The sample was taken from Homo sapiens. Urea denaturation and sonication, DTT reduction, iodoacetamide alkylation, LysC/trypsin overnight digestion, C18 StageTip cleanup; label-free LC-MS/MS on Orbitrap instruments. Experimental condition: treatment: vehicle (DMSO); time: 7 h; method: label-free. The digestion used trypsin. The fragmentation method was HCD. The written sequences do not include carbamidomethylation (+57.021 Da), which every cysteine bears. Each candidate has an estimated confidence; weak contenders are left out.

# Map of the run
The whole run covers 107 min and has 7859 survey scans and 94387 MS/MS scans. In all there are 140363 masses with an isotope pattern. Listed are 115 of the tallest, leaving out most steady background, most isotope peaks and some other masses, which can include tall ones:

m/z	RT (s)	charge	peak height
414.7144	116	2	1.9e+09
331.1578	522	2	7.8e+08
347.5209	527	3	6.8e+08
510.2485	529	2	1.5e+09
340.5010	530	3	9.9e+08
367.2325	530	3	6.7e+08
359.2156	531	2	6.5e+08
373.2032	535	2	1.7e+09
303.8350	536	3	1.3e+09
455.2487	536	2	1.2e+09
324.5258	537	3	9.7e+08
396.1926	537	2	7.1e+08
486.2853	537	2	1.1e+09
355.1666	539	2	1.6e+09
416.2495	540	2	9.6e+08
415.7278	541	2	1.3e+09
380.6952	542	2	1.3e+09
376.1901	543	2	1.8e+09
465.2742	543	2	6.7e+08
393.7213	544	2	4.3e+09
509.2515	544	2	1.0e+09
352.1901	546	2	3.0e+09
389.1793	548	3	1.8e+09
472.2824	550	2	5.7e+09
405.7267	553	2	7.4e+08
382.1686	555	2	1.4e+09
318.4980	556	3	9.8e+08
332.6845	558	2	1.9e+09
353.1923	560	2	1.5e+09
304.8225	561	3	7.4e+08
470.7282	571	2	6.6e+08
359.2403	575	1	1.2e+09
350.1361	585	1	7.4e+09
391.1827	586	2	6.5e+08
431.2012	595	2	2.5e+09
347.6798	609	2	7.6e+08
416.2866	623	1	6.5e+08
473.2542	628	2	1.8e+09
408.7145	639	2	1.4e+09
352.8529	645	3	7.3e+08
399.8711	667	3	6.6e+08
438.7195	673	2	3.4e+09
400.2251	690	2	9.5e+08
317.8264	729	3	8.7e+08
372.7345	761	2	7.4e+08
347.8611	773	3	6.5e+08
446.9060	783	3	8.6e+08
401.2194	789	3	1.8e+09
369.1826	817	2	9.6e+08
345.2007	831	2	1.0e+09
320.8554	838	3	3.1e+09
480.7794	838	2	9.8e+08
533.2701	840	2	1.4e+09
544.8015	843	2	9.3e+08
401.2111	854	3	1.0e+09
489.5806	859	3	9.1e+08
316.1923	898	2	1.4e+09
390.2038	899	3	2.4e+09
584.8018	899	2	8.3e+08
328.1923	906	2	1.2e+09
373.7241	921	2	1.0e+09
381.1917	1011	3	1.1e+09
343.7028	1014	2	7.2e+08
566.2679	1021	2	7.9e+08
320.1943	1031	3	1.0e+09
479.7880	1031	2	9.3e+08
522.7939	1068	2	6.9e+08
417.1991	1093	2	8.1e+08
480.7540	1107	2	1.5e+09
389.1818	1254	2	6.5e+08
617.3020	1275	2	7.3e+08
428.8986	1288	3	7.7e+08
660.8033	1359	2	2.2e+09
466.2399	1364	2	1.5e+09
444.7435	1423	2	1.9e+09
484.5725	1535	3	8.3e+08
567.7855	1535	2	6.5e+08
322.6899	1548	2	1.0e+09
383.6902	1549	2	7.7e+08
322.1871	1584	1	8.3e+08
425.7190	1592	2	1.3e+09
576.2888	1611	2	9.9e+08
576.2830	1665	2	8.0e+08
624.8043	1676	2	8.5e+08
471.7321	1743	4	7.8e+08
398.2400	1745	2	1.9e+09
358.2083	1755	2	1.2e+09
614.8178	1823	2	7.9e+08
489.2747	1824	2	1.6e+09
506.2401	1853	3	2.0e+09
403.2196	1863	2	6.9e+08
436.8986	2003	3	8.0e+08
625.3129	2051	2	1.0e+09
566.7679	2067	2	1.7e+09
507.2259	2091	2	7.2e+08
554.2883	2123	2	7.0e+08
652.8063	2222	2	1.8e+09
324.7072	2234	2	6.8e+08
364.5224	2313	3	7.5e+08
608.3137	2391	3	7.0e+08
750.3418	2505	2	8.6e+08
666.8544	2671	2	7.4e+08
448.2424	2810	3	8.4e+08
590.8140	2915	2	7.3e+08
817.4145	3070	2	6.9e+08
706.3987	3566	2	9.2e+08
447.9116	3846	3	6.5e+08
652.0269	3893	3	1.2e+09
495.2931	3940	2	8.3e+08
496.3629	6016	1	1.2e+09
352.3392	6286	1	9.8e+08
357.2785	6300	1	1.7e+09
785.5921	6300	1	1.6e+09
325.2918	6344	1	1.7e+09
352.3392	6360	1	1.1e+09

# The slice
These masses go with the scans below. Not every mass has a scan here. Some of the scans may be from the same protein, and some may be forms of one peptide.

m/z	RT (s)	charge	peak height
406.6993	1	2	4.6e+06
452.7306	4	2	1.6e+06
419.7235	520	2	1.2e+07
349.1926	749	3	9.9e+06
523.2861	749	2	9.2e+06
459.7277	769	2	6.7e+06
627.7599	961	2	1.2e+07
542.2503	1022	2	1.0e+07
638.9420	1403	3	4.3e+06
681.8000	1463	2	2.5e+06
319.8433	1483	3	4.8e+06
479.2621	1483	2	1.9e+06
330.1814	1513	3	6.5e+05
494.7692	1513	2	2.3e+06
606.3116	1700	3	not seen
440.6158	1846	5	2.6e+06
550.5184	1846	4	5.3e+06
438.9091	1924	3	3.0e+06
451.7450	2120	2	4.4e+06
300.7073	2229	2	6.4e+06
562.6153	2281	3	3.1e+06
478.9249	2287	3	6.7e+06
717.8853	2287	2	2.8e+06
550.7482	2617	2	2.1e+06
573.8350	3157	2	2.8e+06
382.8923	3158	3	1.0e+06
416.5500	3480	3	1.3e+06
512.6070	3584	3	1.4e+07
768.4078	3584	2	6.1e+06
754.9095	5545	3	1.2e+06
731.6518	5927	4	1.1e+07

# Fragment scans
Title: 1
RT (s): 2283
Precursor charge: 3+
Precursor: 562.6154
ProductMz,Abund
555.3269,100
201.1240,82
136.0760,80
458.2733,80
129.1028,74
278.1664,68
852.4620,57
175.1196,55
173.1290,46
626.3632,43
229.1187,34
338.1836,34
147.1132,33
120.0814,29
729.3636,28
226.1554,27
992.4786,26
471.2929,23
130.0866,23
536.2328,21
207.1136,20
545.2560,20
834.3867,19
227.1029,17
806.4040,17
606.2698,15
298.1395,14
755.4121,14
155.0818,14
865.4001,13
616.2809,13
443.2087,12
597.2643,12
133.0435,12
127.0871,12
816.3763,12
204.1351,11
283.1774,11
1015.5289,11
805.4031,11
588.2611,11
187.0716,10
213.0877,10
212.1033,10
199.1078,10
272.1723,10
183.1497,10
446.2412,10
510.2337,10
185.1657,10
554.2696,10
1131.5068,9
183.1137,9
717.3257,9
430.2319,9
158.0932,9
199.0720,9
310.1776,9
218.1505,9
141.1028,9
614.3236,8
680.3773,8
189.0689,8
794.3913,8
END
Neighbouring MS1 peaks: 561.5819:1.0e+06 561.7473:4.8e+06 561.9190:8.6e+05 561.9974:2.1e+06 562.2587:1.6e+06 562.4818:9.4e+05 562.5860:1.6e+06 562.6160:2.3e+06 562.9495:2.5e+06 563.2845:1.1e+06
Matched peaks: {"175.12": "y1", "458.27": "y4", "555.33": "y5", "278.17": "y5 2+", "626.36": "y6", "755.41": "y7", "852.46": "y8", "1015.53": "y9", "729.36": "y13 2+", "229.12": "b2", "834.39": "b7", "1131.51": "b10", "158.09": "y1-NH3", "816.38": "b7-H2O", "606.27": "b11-NH3 2+", "201.12": "a2", "127.09": "internal GP-CO", "155.08": "internal GP", "199.11": "internal PE-CO", "226.16": "internal PK", "227.10": "internal PE", "283.18": "internal GPK", "298.14": "internal PEA", "443.21": "internal CGPK", "446.24": "internal GPKY", "133.04": "immonium C(cam)", "136.08": "immonium Y"}
Candidates, best first:
#1 VECGPKYPEAPPSVR (high, 99%)
Source protein: Ubiquitin-conjugating enzyme E2 variant 2 (UBE2V2, Q15819)

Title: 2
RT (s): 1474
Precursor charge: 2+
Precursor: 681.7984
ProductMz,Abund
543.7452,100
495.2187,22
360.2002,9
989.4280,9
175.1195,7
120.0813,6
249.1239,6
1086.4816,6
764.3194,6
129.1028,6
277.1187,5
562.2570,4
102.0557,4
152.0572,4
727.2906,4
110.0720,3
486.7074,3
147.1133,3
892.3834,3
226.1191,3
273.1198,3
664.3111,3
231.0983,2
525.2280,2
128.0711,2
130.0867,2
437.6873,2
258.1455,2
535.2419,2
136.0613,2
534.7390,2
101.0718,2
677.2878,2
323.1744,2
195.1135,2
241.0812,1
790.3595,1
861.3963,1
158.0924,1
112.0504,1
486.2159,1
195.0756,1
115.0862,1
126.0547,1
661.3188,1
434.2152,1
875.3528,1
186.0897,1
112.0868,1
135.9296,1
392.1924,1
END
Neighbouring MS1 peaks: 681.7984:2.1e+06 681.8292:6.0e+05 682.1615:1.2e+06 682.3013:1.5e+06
Matched peaks: {"175.12": "y1", "360.20": "y3", "562.26": "y5", "677.29": "y6", "764.32": "y7", "892.38": "y8", "989.43": "y9", "495.22": "y9 2+", "1086.48": "y10", "543.75": "y10 2+", "277.12": "b2", "158.09": "y1-NH3", "875.35": "y8-NH3", "437.69": "y8-H2O 2+", "486.22": "y9-H2O 2+", "486.71": "y9-NH3 2+", "534.74": "y10-H2O 2+", "249.12": "a2", "186.09": "internal GQ", "195.11": "internal PP", "226.12": "internal PQ", "323.17": "internal PPQ", "525.23": "internal PPQSD", "101.07": "immonium Q", "102.06": "immonium E", "112.09": "immonium R-NH3", "120.08": "immonium F", "535.24": "y10-H2O 2+ iso1"}
Candidates, best first:
#1 FEPPQSDSDGQR (high, 99%)
Source protein: U2 snRNP-associated SURP motif-containing protein (U2SURP, O15042)

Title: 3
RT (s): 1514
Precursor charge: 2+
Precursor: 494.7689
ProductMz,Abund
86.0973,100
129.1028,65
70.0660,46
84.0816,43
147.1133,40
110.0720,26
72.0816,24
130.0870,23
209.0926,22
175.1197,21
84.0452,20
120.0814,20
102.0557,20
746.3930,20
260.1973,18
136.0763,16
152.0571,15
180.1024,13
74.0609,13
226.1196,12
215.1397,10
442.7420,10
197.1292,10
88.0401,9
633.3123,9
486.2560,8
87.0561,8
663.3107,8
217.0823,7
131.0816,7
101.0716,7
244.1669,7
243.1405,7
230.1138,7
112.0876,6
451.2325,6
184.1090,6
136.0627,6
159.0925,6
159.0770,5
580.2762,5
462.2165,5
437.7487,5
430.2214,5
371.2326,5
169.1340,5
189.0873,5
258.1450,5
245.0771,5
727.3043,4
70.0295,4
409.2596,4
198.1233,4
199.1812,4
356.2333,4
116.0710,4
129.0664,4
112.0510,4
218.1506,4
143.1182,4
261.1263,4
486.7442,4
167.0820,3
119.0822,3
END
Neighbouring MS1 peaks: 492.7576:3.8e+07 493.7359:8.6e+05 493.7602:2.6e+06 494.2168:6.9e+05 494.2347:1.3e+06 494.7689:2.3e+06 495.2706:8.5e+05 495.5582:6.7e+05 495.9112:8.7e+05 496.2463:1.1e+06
Matched peaks: {"147.11": "y1", "260.20": "y2", "633.31": "y5", "746.39": "y6", "437.75": "y7 2+", "356.23": "b3", "129.10": "y1-H2O", "130.09": "y1-NH3", "371.23": "y3-H2O", "226.12": "b2-NH3", "87.06": "a1", "486.26": "precursor-NH3 2+", "84.05": "immonium E-H2O", "84.08": "immonium K-NH3", "86.10": "immonium L/I", "88.04": "immonium D", "102.06": "immonium E"}
Candidates, best first:
#1 NKLEDELK (high, 99%)
Source protein: Protein ELYS (AHCTF1, Q8WYP5)

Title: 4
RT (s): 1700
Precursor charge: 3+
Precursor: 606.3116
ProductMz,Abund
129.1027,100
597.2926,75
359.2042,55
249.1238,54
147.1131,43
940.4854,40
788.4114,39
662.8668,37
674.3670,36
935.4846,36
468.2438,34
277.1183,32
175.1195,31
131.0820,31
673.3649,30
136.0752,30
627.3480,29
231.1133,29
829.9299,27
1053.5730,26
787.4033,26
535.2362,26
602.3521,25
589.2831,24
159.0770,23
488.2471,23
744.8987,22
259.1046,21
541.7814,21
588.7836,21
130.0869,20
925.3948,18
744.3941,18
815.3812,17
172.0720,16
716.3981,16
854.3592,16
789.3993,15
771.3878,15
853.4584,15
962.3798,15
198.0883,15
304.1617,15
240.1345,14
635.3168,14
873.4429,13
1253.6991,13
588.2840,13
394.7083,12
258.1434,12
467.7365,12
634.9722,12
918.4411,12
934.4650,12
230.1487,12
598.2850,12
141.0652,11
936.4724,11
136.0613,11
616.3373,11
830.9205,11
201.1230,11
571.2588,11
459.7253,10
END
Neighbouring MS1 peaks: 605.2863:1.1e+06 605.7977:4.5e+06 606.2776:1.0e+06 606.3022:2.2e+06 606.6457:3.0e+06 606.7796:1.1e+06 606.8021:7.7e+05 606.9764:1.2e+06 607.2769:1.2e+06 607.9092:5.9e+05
Matched peaks: {"147.11": "y1", "602.35": "y5", "716.40": "y6", "853.46": "y7", "940.49": "y8", "1053.57": "y9", "1253.70": "y11", "627.35": "y11 2+", "662.87": "y12 2+", "744.39": "y13 2+", "829.93": "y15 2+", "873.44": "y16 2+", "159.08": "b2", "129.10": "y1-H2O", "130.09": "y1-NH3", "141.07": "b2-H2O", "198.09": "b3-H2O", "131.08": "a2", "259.10": "internal SGN", "136.08": "immonium Y", "744.90": "y13 2+ iso1"}
Candidates, best first:
#1 ASGNYATVISHNPETKK (high, 99%)
Source protein: Large ribosomal subunit protein uL2 (RPL8, P62917)
Likely interfering peptide: EFFNGKEPSR, charge 2, m/z 605.80; its peaks: y1 175.12, b2 277.12, y3 359.20, y4 488.25, y6 673.36, y7 787.40

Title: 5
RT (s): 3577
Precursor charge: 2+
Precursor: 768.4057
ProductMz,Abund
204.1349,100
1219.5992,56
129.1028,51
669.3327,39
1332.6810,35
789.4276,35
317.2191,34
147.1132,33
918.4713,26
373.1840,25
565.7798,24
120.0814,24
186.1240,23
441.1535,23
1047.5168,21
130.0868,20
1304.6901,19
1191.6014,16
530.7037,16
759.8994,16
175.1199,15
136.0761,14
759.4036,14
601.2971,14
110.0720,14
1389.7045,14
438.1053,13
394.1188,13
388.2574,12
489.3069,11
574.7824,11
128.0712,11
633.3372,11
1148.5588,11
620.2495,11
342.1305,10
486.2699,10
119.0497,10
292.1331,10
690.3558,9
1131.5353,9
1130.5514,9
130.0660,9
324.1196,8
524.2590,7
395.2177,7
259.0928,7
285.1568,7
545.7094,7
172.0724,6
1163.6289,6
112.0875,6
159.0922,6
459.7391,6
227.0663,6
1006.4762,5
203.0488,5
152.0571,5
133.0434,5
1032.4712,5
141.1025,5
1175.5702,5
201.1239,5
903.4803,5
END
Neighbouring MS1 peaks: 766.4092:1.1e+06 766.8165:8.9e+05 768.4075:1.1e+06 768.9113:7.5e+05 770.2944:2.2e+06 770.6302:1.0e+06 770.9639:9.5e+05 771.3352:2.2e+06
Matched peaks: {"147.11": "y1", "204.13": "y2", "317.22": "y3", "388.26": "y4", "489.31": "y5", "903.48": "y9", "1163.63": "y11", "373.18": "b3", "486.27": "b4", "633.34": "b5", "690.36": "b6", "789.43": "b7", "395.22": "b7 2+", "918.47": "b8", "459.74": "b8 2+", "1047.52": "b9", "524.26": "b9 2+", "1148.56": "b10", "574.78": "b10 2+", "1219.60": "b11", "1332.68": "b12", "1389.70": "b13", "129.10": "y1-H2O", "130.09": "y1-NH3", "186.12": "y2-H2O", "1130.55": "b10-H2O", "1131.54": "b10-NH3", "565.78": "b10-H2O 2+", "601.30": "b11-H2O 2+", "1191.60": "a11", "1304.69": "a12", "759.40": "precursor-H2O 2+", "759.90": "precursor-NH3 2+", "259.09": "internal EE", "112.09": "immonium R-NH3", "120.08": "immonium F"}
Candidates, best first:
#1 RTDIFGVEETAIGK (high, 99%)
Source protein: Splicing factor 3A subunit 1 (SF3A1, Q15459)

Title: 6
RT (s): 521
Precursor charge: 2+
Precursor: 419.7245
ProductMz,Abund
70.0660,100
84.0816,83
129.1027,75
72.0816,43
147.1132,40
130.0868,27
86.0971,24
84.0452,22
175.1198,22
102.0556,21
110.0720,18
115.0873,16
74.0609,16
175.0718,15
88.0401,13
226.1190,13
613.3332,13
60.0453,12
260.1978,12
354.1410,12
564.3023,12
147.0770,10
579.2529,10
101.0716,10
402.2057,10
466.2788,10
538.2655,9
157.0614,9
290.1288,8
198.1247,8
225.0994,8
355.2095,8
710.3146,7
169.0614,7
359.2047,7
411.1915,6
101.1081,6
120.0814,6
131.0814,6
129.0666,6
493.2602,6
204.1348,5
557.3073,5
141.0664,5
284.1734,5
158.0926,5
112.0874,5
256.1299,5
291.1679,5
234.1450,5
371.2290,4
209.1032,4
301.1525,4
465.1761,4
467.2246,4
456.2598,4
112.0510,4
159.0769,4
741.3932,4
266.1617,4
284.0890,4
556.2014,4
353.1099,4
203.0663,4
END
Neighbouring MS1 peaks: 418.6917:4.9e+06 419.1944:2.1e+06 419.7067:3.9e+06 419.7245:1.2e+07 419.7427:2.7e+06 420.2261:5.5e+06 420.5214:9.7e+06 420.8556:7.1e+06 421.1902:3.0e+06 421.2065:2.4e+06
Matched peaks: {"147.11": "y1", "260.20": "y2", "613.33": "y5", "741.39": "y6", "226.12": "b2", "579.25": "b5", "290.13": "b5 2+", "129.10": "y1-H2O", "130.09": "y1-NH3", "371.23": "y3-H2O", "198.12": "a2", "354.14": "internal SHE", "467.22": "internal SHEL", "60.05": "immonium S", "70.07": "immonium P", "84.05": "immonium E-H2O", "84.08": "immonium K-NH3", "86.10": "immonium L/I", "101.07": "immonium Q", "101.11": "immonium K", "102.06": "immonium E", "110.07": "immonium H"}
Candidates, best first:
#1 PQSHELK (medium, 80%)
Source protein: NudC domain-containing protein 3 (NUDCD3, Q8IVD9), if the peptide is right

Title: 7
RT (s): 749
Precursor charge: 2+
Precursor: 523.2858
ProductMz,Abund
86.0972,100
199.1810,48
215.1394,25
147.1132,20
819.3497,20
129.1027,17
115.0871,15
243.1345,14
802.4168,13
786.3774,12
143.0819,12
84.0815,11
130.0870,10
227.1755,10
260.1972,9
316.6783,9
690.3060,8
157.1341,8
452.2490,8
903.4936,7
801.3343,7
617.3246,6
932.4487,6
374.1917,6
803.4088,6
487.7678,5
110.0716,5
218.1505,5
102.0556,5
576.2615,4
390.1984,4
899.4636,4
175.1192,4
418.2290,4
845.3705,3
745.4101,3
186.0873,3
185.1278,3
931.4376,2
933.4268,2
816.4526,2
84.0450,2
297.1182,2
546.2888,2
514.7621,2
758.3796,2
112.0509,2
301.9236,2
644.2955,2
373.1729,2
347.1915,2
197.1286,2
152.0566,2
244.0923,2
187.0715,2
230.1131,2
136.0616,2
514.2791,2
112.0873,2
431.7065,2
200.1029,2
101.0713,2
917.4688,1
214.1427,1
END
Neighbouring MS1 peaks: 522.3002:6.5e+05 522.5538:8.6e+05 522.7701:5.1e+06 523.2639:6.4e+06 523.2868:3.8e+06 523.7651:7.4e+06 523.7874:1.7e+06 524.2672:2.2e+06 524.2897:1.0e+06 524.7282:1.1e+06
Matched peaks: {"147.11": "y1", "260.20": "y2", "745.41": "y6", "816.45": "y7", "903.49": "y8", "452.25": "y8 2+", "487.77": "y9 2+", "143.08": "b2", "230.11": "b3", "786.38": "b8", "899.46": "b9", "129.10": "y1-H2O", "130.09": "y1-NH3", "115.09": "a2", "758.38": "a8", "514.28": "precursor-H2O 2+", "215.14": "internal EL-CO", "243.13": "internal EL", "84.05": "immonium E-H2O", "84.08": "immonium K-NH3", "86.10": "immonium L/I", "102.06": "immonium E", "112.09": "immonium R-NH3"}
Candidates, best first:
#1 AASAAREELK (high, 99%)
Source protein: Lamin-B2 (LMNB2, Q03252)

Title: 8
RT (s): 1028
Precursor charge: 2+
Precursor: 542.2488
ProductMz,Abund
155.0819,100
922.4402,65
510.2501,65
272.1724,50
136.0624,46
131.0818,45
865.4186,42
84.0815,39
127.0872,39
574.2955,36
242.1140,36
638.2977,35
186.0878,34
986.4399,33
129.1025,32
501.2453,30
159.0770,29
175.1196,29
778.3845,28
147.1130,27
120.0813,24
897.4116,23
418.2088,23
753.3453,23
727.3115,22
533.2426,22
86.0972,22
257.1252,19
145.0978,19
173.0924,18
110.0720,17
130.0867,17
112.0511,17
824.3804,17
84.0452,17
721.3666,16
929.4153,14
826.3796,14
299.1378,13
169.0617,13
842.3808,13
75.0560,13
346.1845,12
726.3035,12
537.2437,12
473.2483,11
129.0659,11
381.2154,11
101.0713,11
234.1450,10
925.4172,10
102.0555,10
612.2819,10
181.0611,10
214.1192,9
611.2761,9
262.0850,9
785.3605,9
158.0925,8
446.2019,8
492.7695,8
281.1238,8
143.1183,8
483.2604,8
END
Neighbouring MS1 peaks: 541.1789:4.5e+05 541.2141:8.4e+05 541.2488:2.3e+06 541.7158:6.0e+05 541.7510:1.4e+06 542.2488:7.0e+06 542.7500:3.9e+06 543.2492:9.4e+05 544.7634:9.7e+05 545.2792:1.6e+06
Matched peaks: {"147.11": "y1", "234.15": "y2", "381.22": "y3", "510.25": "y4", "753.35": "y6", "824.38": "y7", "925.42": "y8", "159.08": "b2", "129.10": "y1-H2O", "130.09": "y1-NH3", "242.11": "b3-H2O", "131.08": "a2", "533.24": "precursor-H2O 2+", "84.05": "immonium E-H2O", "84.08": "immonium K-NH3", "101.07": "immonium Q", "102.06": "immonium E", "120.08": "immonium F"}
Candidates, best first:
#1 SATADQEFSK (fairly high, 95%)
Source protein: 4'-phosphopantetheine phosphatase (PANK4, Q9NVE7)
Likely interfering peptide: PGSGFTNTM[Oxidation]R, charge 2, m/z 542.25; its peaks: b2 155.08, y1 175.12, b4 299.14, b5 446.20, y4 537.24, y5 638.30, y6 785.36, y7 842.38, y8 929.42, y9 986.44

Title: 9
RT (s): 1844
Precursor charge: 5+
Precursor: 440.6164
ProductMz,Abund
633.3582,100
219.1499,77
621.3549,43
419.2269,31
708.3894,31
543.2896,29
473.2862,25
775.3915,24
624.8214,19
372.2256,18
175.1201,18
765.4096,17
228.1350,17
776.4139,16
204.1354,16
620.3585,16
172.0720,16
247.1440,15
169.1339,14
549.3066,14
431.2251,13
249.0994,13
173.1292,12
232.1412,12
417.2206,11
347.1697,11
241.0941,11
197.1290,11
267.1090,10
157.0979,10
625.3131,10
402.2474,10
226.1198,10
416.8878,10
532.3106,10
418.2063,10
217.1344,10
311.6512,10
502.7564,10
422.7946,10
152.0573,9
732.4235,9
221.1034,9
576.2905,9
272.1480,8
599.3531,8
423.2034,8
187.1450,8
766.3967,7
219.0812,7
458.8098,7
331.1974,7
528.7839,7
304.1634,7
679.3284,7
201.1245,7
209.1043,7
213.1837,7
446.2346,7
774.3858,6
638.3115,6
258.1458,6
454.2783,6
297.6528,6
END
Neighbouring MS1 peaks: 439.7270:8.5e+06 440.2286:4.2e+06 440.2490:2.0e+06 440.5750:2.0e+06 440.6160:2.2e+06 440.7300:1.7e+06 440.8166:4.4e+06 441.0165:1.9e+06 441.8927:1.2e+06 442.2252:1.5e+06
Matched peaks: {"204.14": "y2", "454.28": "y4", "417.22": "y7 2+", "502.76": "y10 2+", "576.29": "y11 2+", "624.82": "y12 2+", "157.10": "b2", "228.14": "b3"}
Candidates, best first:
#1 GVAM[Oxidation]NPVEHPFGGGNHQHIGK (fairly high, 90%)
Source protein: Large ribosomal subunit protein uL2 (RPL8, P62917)

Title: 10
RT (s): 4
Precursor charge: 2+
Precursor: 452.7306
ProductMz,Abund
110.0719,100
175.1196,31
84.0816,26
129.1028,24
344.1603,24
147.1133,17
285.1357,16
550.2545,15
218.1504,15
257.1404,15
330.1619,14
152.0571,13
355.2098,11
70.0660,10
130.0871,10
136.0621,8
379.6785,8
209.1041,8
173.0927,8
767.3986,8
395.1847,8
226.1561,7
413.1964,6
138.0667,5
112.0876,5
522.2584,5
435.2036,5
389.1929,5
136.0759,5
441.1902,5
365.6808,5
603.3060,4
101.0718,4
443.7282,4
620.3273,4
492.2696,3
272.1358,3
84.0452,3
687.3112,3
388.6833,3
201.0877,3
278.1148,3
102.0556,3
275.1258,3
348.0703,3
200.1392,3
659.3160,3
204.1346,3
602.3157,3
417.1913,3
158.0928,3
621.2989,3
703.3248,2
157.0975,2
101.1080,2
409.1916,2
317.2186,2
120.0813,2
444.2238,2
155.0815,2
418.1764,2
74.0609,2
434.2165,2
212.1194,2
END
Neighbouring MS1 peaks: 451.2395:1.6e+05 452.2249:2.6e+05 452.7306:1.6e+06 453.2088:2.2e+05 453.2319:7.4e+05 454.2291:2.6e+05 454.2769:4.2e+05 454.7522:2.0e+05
Matched peaks: {"147.11": "y1", "218.15": "y2", "355.21": "y3", "492.27": "y4", "620.33": "y5", "767.40": "y6", "285.14": "b2", "413.20": "b3", "550.25": "b4", "687.31": "b5", "344.16": "b5 2+", "379.68": "b6 2+", "129.10": "y1-H2O", "130.09": "y1-NH3", "200.14": "y2-H2O", "603.31": "y5-NH3", "395.18": "b3-H2O", "257.14": "a2", "522.26": "a4", "659.32": "a5", "443.73": "precursor-H2O 2+", "209.10": "internal HA", "275.13": "internal HH", "84.05": "immonium Q-NH3", "84.08": "immonium K-NH3", "101.07": "immonium Q", "101.11": "immonium K", "110.07": "immonium H", "120.08": "immonium F"}
Candidates, best first:
#1 HFQHHAK (high, 99%)
Source protein: Acyl-CoA 6-desaturase (FADS2, O95864) (or a close relative)

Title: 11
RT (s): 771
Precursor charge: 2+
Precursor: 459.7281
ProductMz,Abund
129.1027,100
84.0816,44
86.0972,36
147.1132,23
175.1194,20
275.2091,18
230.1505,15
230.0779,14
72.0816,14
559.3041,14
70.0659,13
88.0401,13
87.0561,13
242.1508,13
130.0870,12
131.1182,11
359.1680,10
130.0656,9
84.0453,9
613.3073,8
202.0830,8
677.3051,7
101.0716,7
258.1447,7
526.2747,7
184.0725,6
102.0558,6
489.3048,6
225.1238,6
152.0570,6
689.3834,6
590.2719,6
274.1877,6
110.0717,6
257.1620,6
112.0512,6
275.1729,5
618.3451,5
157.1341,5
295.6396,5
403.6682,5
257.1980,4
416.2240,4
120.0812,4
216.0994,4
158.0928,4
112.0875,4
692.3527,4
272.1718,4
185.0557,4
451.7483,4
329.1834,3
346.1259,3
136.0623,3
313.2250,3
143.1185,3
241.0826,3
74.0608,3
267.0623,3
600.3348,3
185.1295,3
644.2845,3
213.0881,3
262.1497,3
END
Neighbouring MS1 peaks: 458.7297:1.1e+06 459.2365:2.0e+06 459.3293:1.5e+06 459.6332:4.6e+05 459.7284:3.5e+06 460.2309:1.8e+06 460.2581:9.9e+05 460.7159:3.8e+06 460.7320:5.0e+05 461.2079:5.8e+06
Matched peaks: {"147.11": "y1", "275.17": "y2", "489.30": "y4", "618.35": "y5", "689.38": "y6", "230.08": "b2", "644.28": "b6", "129.10": "y1-H2O", "130.09": "y1-NH3", "257.16": "y2-H2O", "258.14": "y2-NH3", "600.33": "y5-H2O", "87.06": "a1", "202.08": "a2", "74.06": "immonium T", "84.05": "immonium E-H2O", "84.08": "immonium K-NH3", "86.10": "immonium L/I", "88.04": "immonium D", "101.07": "immonium Q", "102.06": "immonium E"}
Candidates, best first:
#1 NDAETLQK (high, 99%)
Source protein: Condensin complex subunit 3 (NCAPG, Q9BPX3)

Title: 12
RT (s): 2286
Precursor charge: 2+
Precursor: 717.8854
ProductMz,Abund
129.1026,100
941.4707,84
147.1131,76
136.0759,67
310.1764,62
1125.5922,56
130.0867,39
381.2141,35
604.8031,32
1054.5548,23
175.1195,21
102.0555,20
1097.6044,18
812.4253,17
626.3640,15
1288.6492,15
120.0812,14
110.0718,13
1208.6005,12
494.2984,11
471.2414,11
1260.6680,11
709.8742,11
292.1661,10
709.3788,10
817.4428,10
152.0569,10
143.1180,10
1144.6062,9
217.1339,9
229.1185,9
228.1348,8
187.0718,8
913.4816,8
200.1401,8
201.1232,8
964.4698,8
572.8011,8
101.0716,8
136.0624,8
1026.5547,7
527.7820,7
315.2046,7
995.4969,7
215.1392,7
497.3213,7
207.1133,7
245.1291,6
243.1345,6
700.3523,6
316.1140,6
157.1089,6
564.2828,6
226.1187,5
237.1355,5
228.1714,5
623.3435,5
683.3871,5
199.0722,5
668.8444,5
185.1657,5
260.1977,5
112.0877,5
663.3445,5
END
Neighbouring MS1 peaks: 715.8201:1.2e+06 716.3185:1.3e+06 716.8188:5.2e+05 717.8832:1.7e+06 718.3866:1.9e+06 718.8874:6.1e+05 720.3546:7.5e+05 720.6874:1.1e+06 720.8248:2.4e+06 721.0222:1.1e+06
Matched peaks: {"147.11": "y1", "310.18": "y2", "381.21": "y3", "494.30": "y4", "623.34": "y5", "497.32": "b4", "626.36": "b5", "683.39": "b6", "812.43": "b7", "941.47": "b8", "471.24": "b8 2+", "1054.55": "b9", "527.78": "b9 2+", "1125.59": "b10", "1288.65": "b11", "129.10": "y1-H2O", "130.09": "y1-NH3", "292.17": "y2-H2O", "913.48": "a8", "1026.55": "a9", "1097.60": "a10", "1260.67": "a11", "187.07": "internal EG", "200.14": "internal QV-CO", "215.14": "internal LE-CO", "228.13": "internal QV", "243.13": "internal LE", "316.11": "internal EGE", "101.07": "immonium Q", "102.06": "immonium E", "112.09": "immonium R-NH3", "136.08": "immonium Y"}
Candidates, best first:
#1 RQVLEGEEIAYK (high, 99%)
Source protein: Lamin-B2 (LMNB2, Q03252)

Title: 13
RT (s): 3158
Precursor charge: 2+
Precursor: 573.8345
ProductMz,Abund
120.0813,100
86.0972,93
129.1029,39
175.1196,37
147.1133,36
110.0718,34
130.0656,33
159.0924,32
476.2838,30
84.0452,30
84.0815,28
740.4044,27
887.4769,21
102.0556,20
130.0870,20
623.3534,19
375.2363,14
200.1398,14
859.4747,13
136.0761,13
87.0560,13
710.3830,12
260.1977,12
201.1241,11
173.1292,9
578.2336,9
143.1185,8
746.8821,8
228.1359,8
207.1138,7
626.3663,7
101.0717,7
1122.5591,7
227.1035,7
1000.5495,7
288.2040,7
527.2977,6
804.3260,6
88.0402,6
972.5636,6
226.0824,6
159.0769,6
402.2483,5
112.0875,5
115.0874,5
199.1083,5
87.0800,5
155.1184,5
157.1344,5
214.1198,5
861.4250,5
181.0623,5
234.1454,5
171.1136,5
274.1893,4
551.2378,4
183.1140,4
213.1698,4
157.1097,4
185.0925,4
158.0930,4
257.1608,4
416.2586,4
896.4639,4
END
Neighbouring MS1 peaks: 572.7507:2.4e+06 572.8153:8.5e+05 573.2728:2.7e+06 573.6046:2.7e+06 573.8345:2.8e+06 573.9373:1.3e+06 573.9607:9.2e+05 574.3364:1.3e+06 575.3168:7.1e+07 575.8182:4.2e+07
Matched peaks: {"147.11": "y1", "260.20": "y2", "527.30": "b4", "626.37": "b5", "740.40": "b6", "887.48": "b7", "1000.55": "b8", "129.10": "y1-H2O", "130.09": "y1-NH3", "972.56": "y8-H2O", "84.05": "immonium E-H2O", "84.08": "immonium K-NH3", "86.10": "immonium L/I", "87.06": "immonium N", "101.07": "immonium Q", "102.06": "immonium E", "112.09": "immonium R-NH3", "120.08": "immonium F"}
Candidates, best first:
#1 RQELVNFLK (high, 99%)
Source protein: Serine/threonine-protein phosphatase 4 regulatory subunit 3A (PPP4R3A, Q6IN85)
Likely interfering peptide: ENNTHPEWSFTTVR, charge 3, m/z 573.27; its peaks: y1 175.12, y2 274.19, y3 375.24, y4 476.28, y5 623.35, y6 710.38, y7 896.46, y9 1122.56

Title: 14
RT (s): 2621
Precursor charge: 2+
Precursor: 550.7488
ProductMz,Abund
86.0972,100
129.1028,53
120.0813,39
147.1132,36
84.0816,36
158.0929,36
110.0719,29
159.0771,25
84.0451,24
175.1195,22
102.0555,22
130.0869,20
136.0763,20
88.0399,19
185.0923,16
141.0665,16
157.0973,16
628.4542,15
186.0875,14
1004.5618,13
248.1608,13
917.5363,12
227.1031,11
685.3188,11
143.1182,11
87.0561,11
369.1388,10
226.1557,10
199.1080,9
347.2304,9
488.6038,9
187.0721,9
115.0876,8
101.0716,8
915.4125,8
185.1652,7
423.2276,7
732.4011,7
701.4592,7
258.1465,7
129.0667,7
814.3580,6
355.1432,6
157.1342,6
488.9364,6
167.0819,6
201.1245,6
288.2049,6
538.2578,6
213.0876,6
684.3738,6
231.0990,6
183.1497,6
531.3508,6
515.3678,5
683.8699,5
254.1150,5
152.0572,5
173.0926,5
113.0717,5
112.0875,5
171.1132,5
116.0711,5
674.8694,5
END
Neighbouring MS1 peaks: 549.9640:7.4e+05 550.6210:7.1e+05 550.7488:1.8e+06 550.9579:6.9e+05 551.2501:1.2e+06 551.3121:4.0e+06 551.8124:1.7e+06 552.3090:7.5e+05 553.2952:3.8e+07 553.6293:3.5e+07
Matched peaks: {"147.11": "y1", "423.23": "y3", "538.26": "y4", "685.32": "y5", "814.36": "y6", "915.41": "y7", "186.09": "b2", "129.10": "y1-H2O", "130.09": "y1-NH3", "258.15": "y2-H2O", "87.06": "a1", "158.09": "a2", "84.05": "immonium E-H2O", "84.08": "immonium K-NH3", "88.04": "immonium D", "102.06": "immonium E", "120.08": "immonium F"}
Candidates, best first:
#1 NATEFDFEK (high, 99%)
Source protein: MORC family CW-type zinc finger protein 3 (MORC3, Q14149)

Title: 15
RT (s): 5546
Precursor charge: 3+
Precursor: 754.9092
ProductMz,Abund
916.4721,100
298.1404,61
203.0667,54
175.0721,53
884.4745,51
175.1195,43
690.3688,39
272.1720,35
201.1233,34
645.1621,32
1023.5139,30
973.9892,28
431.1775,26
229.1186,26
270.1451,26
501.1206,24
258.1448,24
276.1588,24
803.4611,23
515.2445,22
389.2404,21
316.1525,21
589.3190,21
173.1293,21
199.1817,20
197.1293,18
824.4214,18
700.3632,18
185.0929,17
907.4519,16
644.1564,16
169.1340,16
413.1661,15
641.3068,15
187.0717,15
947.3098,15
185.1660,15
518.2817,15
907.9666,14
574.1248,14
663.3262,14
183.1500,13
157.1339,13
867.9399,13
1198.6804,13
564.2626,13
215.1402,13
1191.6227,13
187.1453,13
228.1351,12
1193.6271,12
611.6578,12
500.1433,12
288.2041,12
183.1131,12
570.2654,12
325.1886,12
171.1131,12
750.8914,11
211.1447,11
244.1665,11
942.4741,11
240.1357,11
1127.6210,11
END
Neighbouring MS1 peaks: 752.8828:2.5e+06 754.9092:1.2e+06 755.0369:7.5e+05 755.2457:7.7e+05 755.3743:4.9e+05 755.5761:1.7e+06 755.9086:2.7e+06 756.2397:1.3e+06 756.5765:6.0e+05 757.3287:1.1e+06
Matched peaks: -
Candidates, best first: not identified
A peptide near this m/z would explain some peaks: DSLDPSFTHAM[Oxidation]QLLTAEIEK, charge 3, m/z 754.70; its peaks: b2 203.07, b3 316.15, y3 389.24, b4 431.18, y4 518.28, y5 589.32, y6 690.37, y10 1191.62

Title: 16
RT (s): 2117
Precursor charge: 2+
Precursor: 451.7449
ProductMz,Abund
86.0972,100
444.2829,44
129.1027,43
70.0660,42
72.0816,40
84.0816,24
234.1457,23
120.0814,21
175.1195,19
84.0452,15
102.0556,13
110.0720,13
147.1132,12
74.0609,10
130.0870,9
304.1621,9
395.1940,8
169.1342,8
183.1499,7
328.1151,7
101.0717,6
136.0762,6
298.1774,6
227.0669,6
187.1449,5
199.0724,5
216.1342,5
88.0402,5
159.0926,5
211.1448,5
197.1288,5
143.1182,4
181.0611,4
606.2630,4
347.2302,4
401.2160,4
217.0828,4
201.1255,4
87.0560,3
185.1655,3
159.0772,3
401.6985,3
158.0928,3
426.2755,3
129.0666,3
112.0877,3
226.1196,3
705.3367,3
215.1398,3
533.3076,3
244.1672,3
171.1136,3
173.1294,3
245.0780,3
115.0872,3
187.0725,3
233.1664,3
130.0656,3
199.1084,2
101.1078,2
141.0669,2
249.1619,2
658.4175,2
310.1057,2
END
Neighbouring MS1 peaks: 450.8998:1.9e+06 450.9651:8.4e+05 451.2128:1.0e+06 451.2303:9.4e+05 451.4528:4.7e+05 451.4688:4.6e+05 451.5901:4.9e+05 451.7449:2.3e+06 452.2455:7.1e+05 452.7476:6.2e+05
Matched peaks: {"147.11": "y1", "234.15": "y2", "347.23": "y3", "444.28": "y4", "658.42": "y6", "245.08": "b2", "129.10": "y1-H2O", "130.09": "y1-NH3", "216.13": "y2-H2O", "426.28": "y4-H2O", "227.07": "b2-H2O", "328.12": "b3-H2O", "102.06": "a1", "217.08": "a2", "173.13": "internal LS-CO", "183.15": "internal LP-CO", "187.14": "internal TL-CO", "197.13": "internal TL-H2O", "201.13": "internal LS", "211.14": "internal LP", "215.14": "internal TL", "298.18": "internal PLS", "70.07": "immonium P", "74.06": "immonium T", "84.05": "immonium E-H2O", "84.08": "immonium K-NH3", "86.10": "immonium L/I", "88.04": "immonium D", "101.11": "immonium K"}
Candidates, best first:
#1 EDTLPLSK (high, 99%)
Source protein: Serine/threonine-protein phosphatase 4 regulatory subunit 3A (PPP4R3A, Q6IN85)

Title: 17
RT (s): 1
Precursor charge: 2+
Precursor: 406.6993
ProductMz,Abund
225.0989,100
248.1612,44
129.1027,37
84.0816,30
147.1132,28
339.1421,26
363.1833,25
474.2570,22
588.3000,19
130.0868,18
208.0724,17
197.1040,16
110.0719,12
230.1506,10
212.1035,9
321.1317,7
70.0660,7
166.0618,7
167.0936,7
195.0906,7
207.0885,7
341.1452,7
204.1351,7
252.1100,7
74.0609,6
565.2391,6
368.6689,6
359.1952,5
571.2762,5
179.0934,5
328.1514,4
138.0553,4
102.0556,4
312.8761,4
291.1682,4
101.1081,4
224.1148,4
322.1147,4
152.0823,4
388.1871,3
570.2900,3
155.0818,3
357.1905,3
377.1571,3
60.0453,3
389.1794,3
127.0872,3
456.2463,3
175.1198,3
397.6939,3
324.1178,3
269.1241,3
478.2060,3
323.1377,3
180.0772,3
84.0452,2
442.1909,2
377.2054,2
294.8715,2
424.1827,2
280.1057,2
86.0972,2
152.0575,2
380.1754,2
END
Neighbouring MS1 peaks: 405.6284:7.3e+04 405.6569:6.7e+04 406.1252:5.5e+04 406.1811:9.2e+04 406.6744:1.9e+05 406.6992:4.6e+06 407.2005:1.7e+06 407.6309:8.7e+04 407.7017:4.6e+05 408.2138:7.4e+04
Matched peaks: {"147.11": "y1", "248.16": "y2", "377.21": "y3", "474.26": "y4", "588.30": "y5", "363.18": "y6 2+", "225.10": "b2", "339.14": "b3", "565.24": "b5", "129.10": "y1-H2O", "130.09": "y1-NH3", "230.15": "y2-H2O", "359.20": "y3-H2O", "456.25": "y4-H2O", "570.29": "y5-H2O", "571.28": "y5-NH3", "207.09": "b2-H2O", "321.13": "b3-H2O", "322.11": "b3-NH3", "60.05": "a1", "197.10": "a2", "397.69": "precursor-H2O 2+", "212.10": "internal NP", "224.11": "internal HN-CO", "252.11": "internal HN", "323.14": "internal NPE-H2O", "328.15": "internal PET", "341.15": "internal NPE", "442.19": "internal NPET", "478.21": "internal HNPE", "70.07": "immonium P", "74.06": "immonium T", "84.05": "immonium E-H2O", "84.08": "immonium K-NH3", "101.11": "immonium K", "102.06": "immonium E", "110.07": "immonium H"}
Candidates, best first:
#1 SHNPETK (high, 99%)
Source protein: Large ribosomal subunit protein uL2 (RPL8, P62917)

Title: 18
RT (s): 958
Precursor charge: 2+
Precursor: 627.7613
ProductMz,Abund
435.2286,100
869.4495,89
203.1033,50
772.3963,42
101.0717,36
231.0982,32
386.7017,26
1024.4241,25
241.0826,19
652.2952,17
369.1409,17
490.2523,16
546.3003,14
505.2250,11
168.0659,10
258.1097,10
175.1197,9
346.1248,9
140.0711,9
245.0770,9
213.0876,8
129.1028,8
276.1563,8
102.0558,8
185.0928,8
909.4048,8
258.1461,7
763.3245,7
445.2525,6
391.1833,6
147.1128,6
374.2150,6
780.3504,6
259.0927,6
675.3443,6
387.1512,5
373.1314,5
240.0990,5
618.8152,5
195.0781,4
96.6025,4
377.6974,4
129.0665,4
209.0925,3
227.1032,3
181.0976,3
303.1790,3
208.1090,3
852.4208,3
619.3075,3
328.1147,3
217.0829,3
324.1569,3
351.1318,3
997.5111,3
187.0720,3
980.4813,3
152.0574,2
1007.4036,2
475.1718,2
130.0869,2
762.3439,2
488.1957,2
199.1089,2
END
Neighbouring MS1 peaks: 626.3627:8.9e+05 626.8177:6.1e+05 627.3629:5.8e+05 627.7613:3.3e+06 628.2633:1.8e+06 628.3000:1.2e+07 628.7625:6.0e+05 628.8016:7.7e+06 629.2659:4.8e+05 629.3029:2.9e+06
Matched peaks: {"147.11": "y1", "276.16": "y2", "391.18": "y3", "505.23": "y4", "652.30": "y5", "780.35": "y6", "909.40": "y7", "1024.42": "y8", "231.10": "b2", "346.12": "b3", "475.17": "b4", "129.10": "y1-H2O", "130.09": "y1-NH3", "258.15": "y2-H2O", "488.20": "y4-NH3", "762.34": "y6-H2O", "763.32": "y6-NH3", "1007.40": "y8-NH3", "213.09": "b2-H2O", "328.11": "b3-H2O", "203.10": "a2", "101.07": "immonium Q", "102.06": "immonium E"}
Candidates, best first:
#1 TEDEQFNDEK (high, 99%)
Source protein: Calcium-binding protein 39 (CAB39, Q9Y376)

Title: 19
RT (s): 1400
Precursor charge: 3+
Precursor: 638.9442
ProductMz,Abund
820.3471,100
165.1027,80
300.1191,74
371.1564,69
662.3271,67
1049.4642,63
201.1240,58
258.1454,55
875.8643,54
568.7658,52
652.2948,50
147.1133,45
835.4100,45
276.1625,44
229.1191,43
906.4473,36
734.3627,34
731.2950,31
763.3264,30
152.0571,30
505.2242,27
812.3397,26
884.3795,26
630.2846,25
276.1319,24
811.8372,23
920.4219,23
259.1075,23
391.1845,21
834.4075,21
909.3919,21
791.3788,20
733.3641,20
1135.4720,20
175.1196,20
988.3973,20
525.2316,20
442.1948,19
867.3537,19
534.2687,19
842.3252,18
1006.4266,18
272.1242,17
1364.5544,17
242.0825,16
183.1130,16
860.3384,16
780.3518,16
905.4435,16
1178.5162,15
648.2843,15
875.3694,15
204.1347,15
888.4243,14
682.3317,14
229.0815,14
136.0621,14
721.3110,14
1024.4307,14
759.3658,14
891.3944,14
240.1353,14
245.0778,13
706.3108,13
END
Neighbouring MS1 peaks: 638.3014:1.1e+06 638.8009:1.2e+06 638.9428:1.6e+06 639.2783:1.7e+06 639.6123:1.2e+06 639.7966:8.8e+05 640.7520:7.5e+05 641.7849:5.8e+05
Compared with scan 18, this peptide measures about 660.30 Da heavier. Recurring here: that scan's y1, y3, y4, y5, y6, y7 and y8. Shifted by that mass: that scan's b2 to 891.39 (b7 here), b3 to 1006.43 (b8 here), b4 to 1135.47 (b9 here).
Matched peaks: {"147.11": "y1", "391.18": "y3", "505.22": "y4", "652.29": "y5", "780.35": "y6", "909.39": "y7", "1024.43": "y8", "763.33": "y12 2+", "884.38": "y14 2+", "276.13": "b2", "891.39": "b7", "1006.43": "b8", "1135.47": "b9", "820.35": "b13 2+", "258.15": "y2-H2O", "875.37": "y14-H2O 2+", "259.11": "b2-NH3", "988.40": "b8-H2O", "811.84": "b13-NH3 2+", "875.86": "b14-H2O 2+", "812.34": "b13-NH3 2+ iso1"}
Candidates, best first:
#1 FQNDRTEDEQFNDEK (high, 99%)
Source protein: Calcium-binding protein 39 (CAB39, Q9Y376)

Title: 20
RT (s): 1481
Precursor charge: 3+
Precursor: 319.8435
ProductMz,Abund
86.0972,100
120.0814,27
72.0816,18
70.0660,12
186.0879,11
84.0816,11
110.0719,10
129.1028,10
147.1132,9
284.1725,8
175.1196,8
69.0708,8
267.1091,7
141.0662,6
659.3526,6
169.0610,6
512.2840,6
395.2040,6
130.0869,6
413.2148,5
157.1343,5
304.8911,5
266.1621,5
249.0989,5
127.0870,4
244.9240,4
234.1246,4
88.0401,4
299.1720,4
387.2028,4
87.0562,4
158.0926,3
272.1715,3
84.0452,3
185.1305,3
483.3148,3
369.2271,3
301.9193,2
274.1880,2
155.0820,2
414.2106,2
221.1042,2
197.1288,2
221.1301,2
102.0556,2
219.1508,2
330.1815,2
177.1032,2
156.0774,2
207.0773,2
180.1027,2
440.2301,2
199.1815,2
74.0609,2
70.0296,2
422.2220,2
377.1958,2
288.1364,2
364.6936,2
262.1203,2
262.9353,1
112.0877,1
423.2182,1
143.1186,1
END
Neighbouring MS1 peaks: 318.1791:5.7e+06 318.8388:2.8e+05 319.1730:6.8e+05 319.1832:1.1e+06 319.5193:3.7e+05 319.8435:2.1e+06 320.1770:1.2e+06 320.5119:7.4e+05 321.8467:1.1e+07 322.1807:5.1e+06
Matched peaks: {"147.11": "y1", "74.06": "y1 2+", "284.17": "y2", "413.21": "y3", "512.28": "y4", "659.35": "y5", "330.18": "y5 2+", "387.20": "y6 2+", "185.13": "b2", "299.17": "b3", "129.10": "y1-H2O", "130.09": "y1-NH3", "266.16": "y2-H2O", "395.20": "y3-H2O", "414.21": "y7-NH3 2+", "157.13": "a2", "158.09": "internal AN-CO", "186.09": "internal AN", "234.12": "internal NF-CO", "249.10": "internal EH-H2O", "262.12": "internal NF", "267.11": "internal EH", "72.08": "immonium V", "84.05": "immonium E-H2O", "84.08": "immonium K-NH3", "86.10": "immonium L/I", "87.06": "immonium N", "102.06": "immonium E", "110.07": "immonium H", "120.08": "immonium F"}
Candidates, best first:
#1 IANFVEHK (high, 99%)
Source protein: SEC23-interacting protein (SEC23IP, Q9Y6Y8)

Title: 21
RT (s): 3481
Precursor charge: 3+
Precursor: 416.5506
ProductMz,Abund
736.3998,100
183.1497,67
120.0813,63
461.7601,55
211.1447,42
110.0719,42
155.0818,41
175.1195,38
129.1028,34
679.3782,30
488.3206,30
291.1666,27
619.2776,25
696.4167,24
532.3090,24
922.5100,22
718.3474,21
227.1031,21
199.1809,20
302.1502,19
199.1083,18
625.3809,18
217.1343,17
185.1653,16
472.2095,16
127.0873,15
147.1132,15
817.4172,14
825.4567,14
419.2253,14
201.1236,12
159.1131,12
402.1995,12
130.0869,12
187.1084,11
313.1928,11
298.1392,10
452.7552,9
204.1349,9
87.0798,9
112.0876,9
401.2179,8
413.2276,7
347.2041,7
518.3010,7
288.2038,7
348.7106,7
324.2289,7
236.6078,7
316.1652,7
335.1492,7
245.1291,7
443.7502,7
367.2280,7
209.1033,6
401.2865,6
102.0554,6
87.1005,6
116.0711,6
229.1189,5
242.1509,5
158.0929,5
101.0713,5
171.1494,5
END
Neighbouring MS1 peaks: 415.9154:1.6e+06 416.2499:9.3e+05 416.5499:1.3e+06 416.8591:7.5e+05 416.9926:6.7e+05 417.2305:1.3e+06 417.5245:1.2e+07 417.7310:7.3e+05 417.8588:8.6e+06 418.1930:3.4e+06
Matched peaks: {"175.12": "y1", "335.15": "y2", "472.21": "y3", "236.61": "y3 2+", "619.28": "y4", "718.35": "y5", "817.42": "y6", "245.13": "b2", "158.09": "y1-NH3", "217.13": "a2", "110.07": "immonium H", "112.09": "immonium R-NH3", "120.08": "immonium F"}
Candidates, best first:
#1 PFSVVVFHCR (fairly high, 95%)
Source protein: Vacuolar protein sorting-associated protein 41 homolog (VPS41, P49754)

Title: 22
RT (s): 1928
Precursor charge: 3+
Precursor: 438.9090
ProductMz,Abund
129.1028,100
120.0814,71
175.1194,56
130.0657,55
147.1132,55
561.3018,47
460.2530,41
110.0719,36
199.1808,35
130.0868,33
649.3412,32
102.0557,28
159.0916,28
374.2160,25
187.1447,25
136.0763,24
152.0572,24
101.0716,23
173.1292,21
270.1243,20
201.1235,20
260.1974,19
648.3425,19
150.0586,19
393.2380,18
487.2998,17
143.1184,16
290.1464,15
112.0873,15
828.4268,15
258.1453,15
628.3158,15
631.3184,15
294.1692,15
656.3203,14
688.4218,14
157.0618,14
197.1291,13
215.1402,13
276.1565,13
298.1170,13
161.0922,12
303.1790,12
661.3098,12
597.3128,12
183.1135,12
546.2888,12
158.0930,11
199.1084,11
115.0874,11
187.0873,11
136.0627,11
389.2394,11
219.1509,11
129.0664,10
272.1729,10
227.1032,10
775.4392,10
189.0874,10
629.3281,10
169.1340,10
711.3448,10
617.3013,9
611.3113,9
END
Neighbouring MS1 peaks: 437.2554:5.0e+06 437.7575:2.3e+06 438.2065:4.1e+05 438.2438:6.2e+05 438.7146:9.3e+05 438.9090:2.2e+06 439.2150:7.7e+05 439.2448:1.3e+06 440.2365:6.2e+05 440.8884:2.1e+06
Matched peaks: {"175.12": "y1", "303.18": "y3", "374.22": "y4", "487.30": "y5", "629.33": "b5", "828.43": "b7", "158.09": "y1-NH3", "611.31": "b5-H2O", "102.06": "a1", "101.07": "immonium Q", "112.09": "immonium R-NH3"}
Candidates, best first:
#1 ERELTAQIAAGR (fairly high, 90%)
Source protein: ATP-binding cassette sub-family F member 3 (ABCF3, Q9NUQ8)

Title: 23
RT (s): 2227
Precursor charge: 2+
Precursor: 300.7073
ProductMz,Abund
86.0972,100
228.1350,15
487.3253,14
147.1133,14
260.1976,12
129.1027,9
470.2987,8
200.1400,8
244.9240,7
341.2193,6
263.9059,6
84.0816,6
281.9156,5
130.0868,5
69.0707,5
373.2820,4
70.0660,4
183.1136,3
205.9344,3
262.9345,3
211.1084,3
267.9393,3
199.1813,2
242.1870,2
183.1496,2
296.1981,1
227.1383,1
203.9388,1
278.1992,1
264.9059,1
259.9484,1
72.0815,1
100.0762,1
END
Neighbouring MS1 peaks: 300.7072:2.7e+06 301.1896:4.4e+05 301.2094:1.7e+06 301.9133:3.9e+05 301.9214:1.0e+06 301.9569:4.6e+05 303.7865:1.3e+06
Matched peaks: -
Candidates, best first: unidentified

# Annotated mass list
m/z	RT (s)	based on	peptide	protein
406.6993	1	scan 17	SHNPETK	RPL8
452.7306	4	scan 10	HFQHHAK	FADS2 (or a close relative)
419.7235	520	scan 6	PQSHELK (uncertain)	NUDCD3, if the peptide is right
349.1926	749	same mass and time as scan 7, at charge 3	AASAAREELK	LMNB2
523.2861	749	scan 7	AASAAREELK	LMNB2
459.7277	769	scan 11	NDAETLQK	NCAPG
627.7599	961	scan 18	TEDEQFNDEK	CAB39
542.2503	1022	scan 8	SATADQEFSK	PANK4
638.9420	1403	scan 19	FQNDRTEDEQFNDEK	CAB39
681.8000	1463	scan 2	FEPPQSDSDGQR	U2SURP
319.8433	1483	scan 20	IANFVEHK	SEC23IP
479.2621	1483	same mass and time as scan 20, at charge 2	IANFVEHK	SEC23IP
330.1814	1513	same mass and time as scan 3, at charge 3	NKLEDELK	AHCTF1
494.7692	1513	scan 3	NKLEDELK	AHCTF1
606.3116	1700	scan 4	ASGNYATVISHNPETKK	RPL8
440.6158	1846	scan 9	GVAM[Oxidation]NPVEHPFGGGNHQHIGK	RPL8
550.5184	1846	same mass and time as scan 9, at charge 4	GVAM[Oxidation]NPVEHPFGGGNHQHIGK	RPL8
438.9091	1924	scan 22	ERELTAQIAAGR	ABCF3
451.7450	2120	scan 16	EDTLPLSK	PPP4R3A
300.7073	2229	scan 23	not assigned	-
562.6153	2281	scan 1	VECGPKYPEAPPSVR	UBE2V2
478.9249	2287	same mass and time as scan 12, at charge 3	RQVLEGEEIAYK	LMNB2
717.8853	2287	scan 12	RQVLEGEEIAYK	LMNB2
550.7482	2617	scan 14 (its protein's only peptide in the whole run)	NATEFDFEK	MORC3 (rests on one peptide)
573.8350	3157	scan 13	RQELVNFLK	PPP4R3A
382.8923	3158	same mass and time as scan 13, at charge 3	RQELVNFLK	PPP4R3A
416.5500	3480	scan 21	PFSVVVFHCR	VPS41
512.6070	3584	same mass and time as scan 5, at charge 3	RTDIFGVEETAIGK	SF3A1
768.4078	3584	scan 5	RTDIFGVEETAIGK	SF3A1
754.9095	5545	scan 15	not assigned	-
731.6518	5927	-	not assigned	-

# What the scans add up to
- Scans 4, 9 and 17: 3 peptides of Large ribosomal subunit protein uL2 (RPL8, P62917). These scans cover residues 129-145 and 201-221 of its 257 residues.
- Scans 7 and 12: 2 peptides of Lamin-B2 (LMNB2, Q03252). These scans cover residues 299-308 and 505-516 of its 620 residues.
- Scans 13 and 16: 2 peptides of Serine/threonine-protein phosphatase 4 regulatory subunit 3A (PPP4R3A, Q6IN85). These scans cover residues 328-336 and 820-827 of its 833 residues.
- Scans 18 and 19: 2 peptides of Calcium-binding protein 39 (CAB39, Q9Y376). These scans cover residues 309-323 of its 341 residues.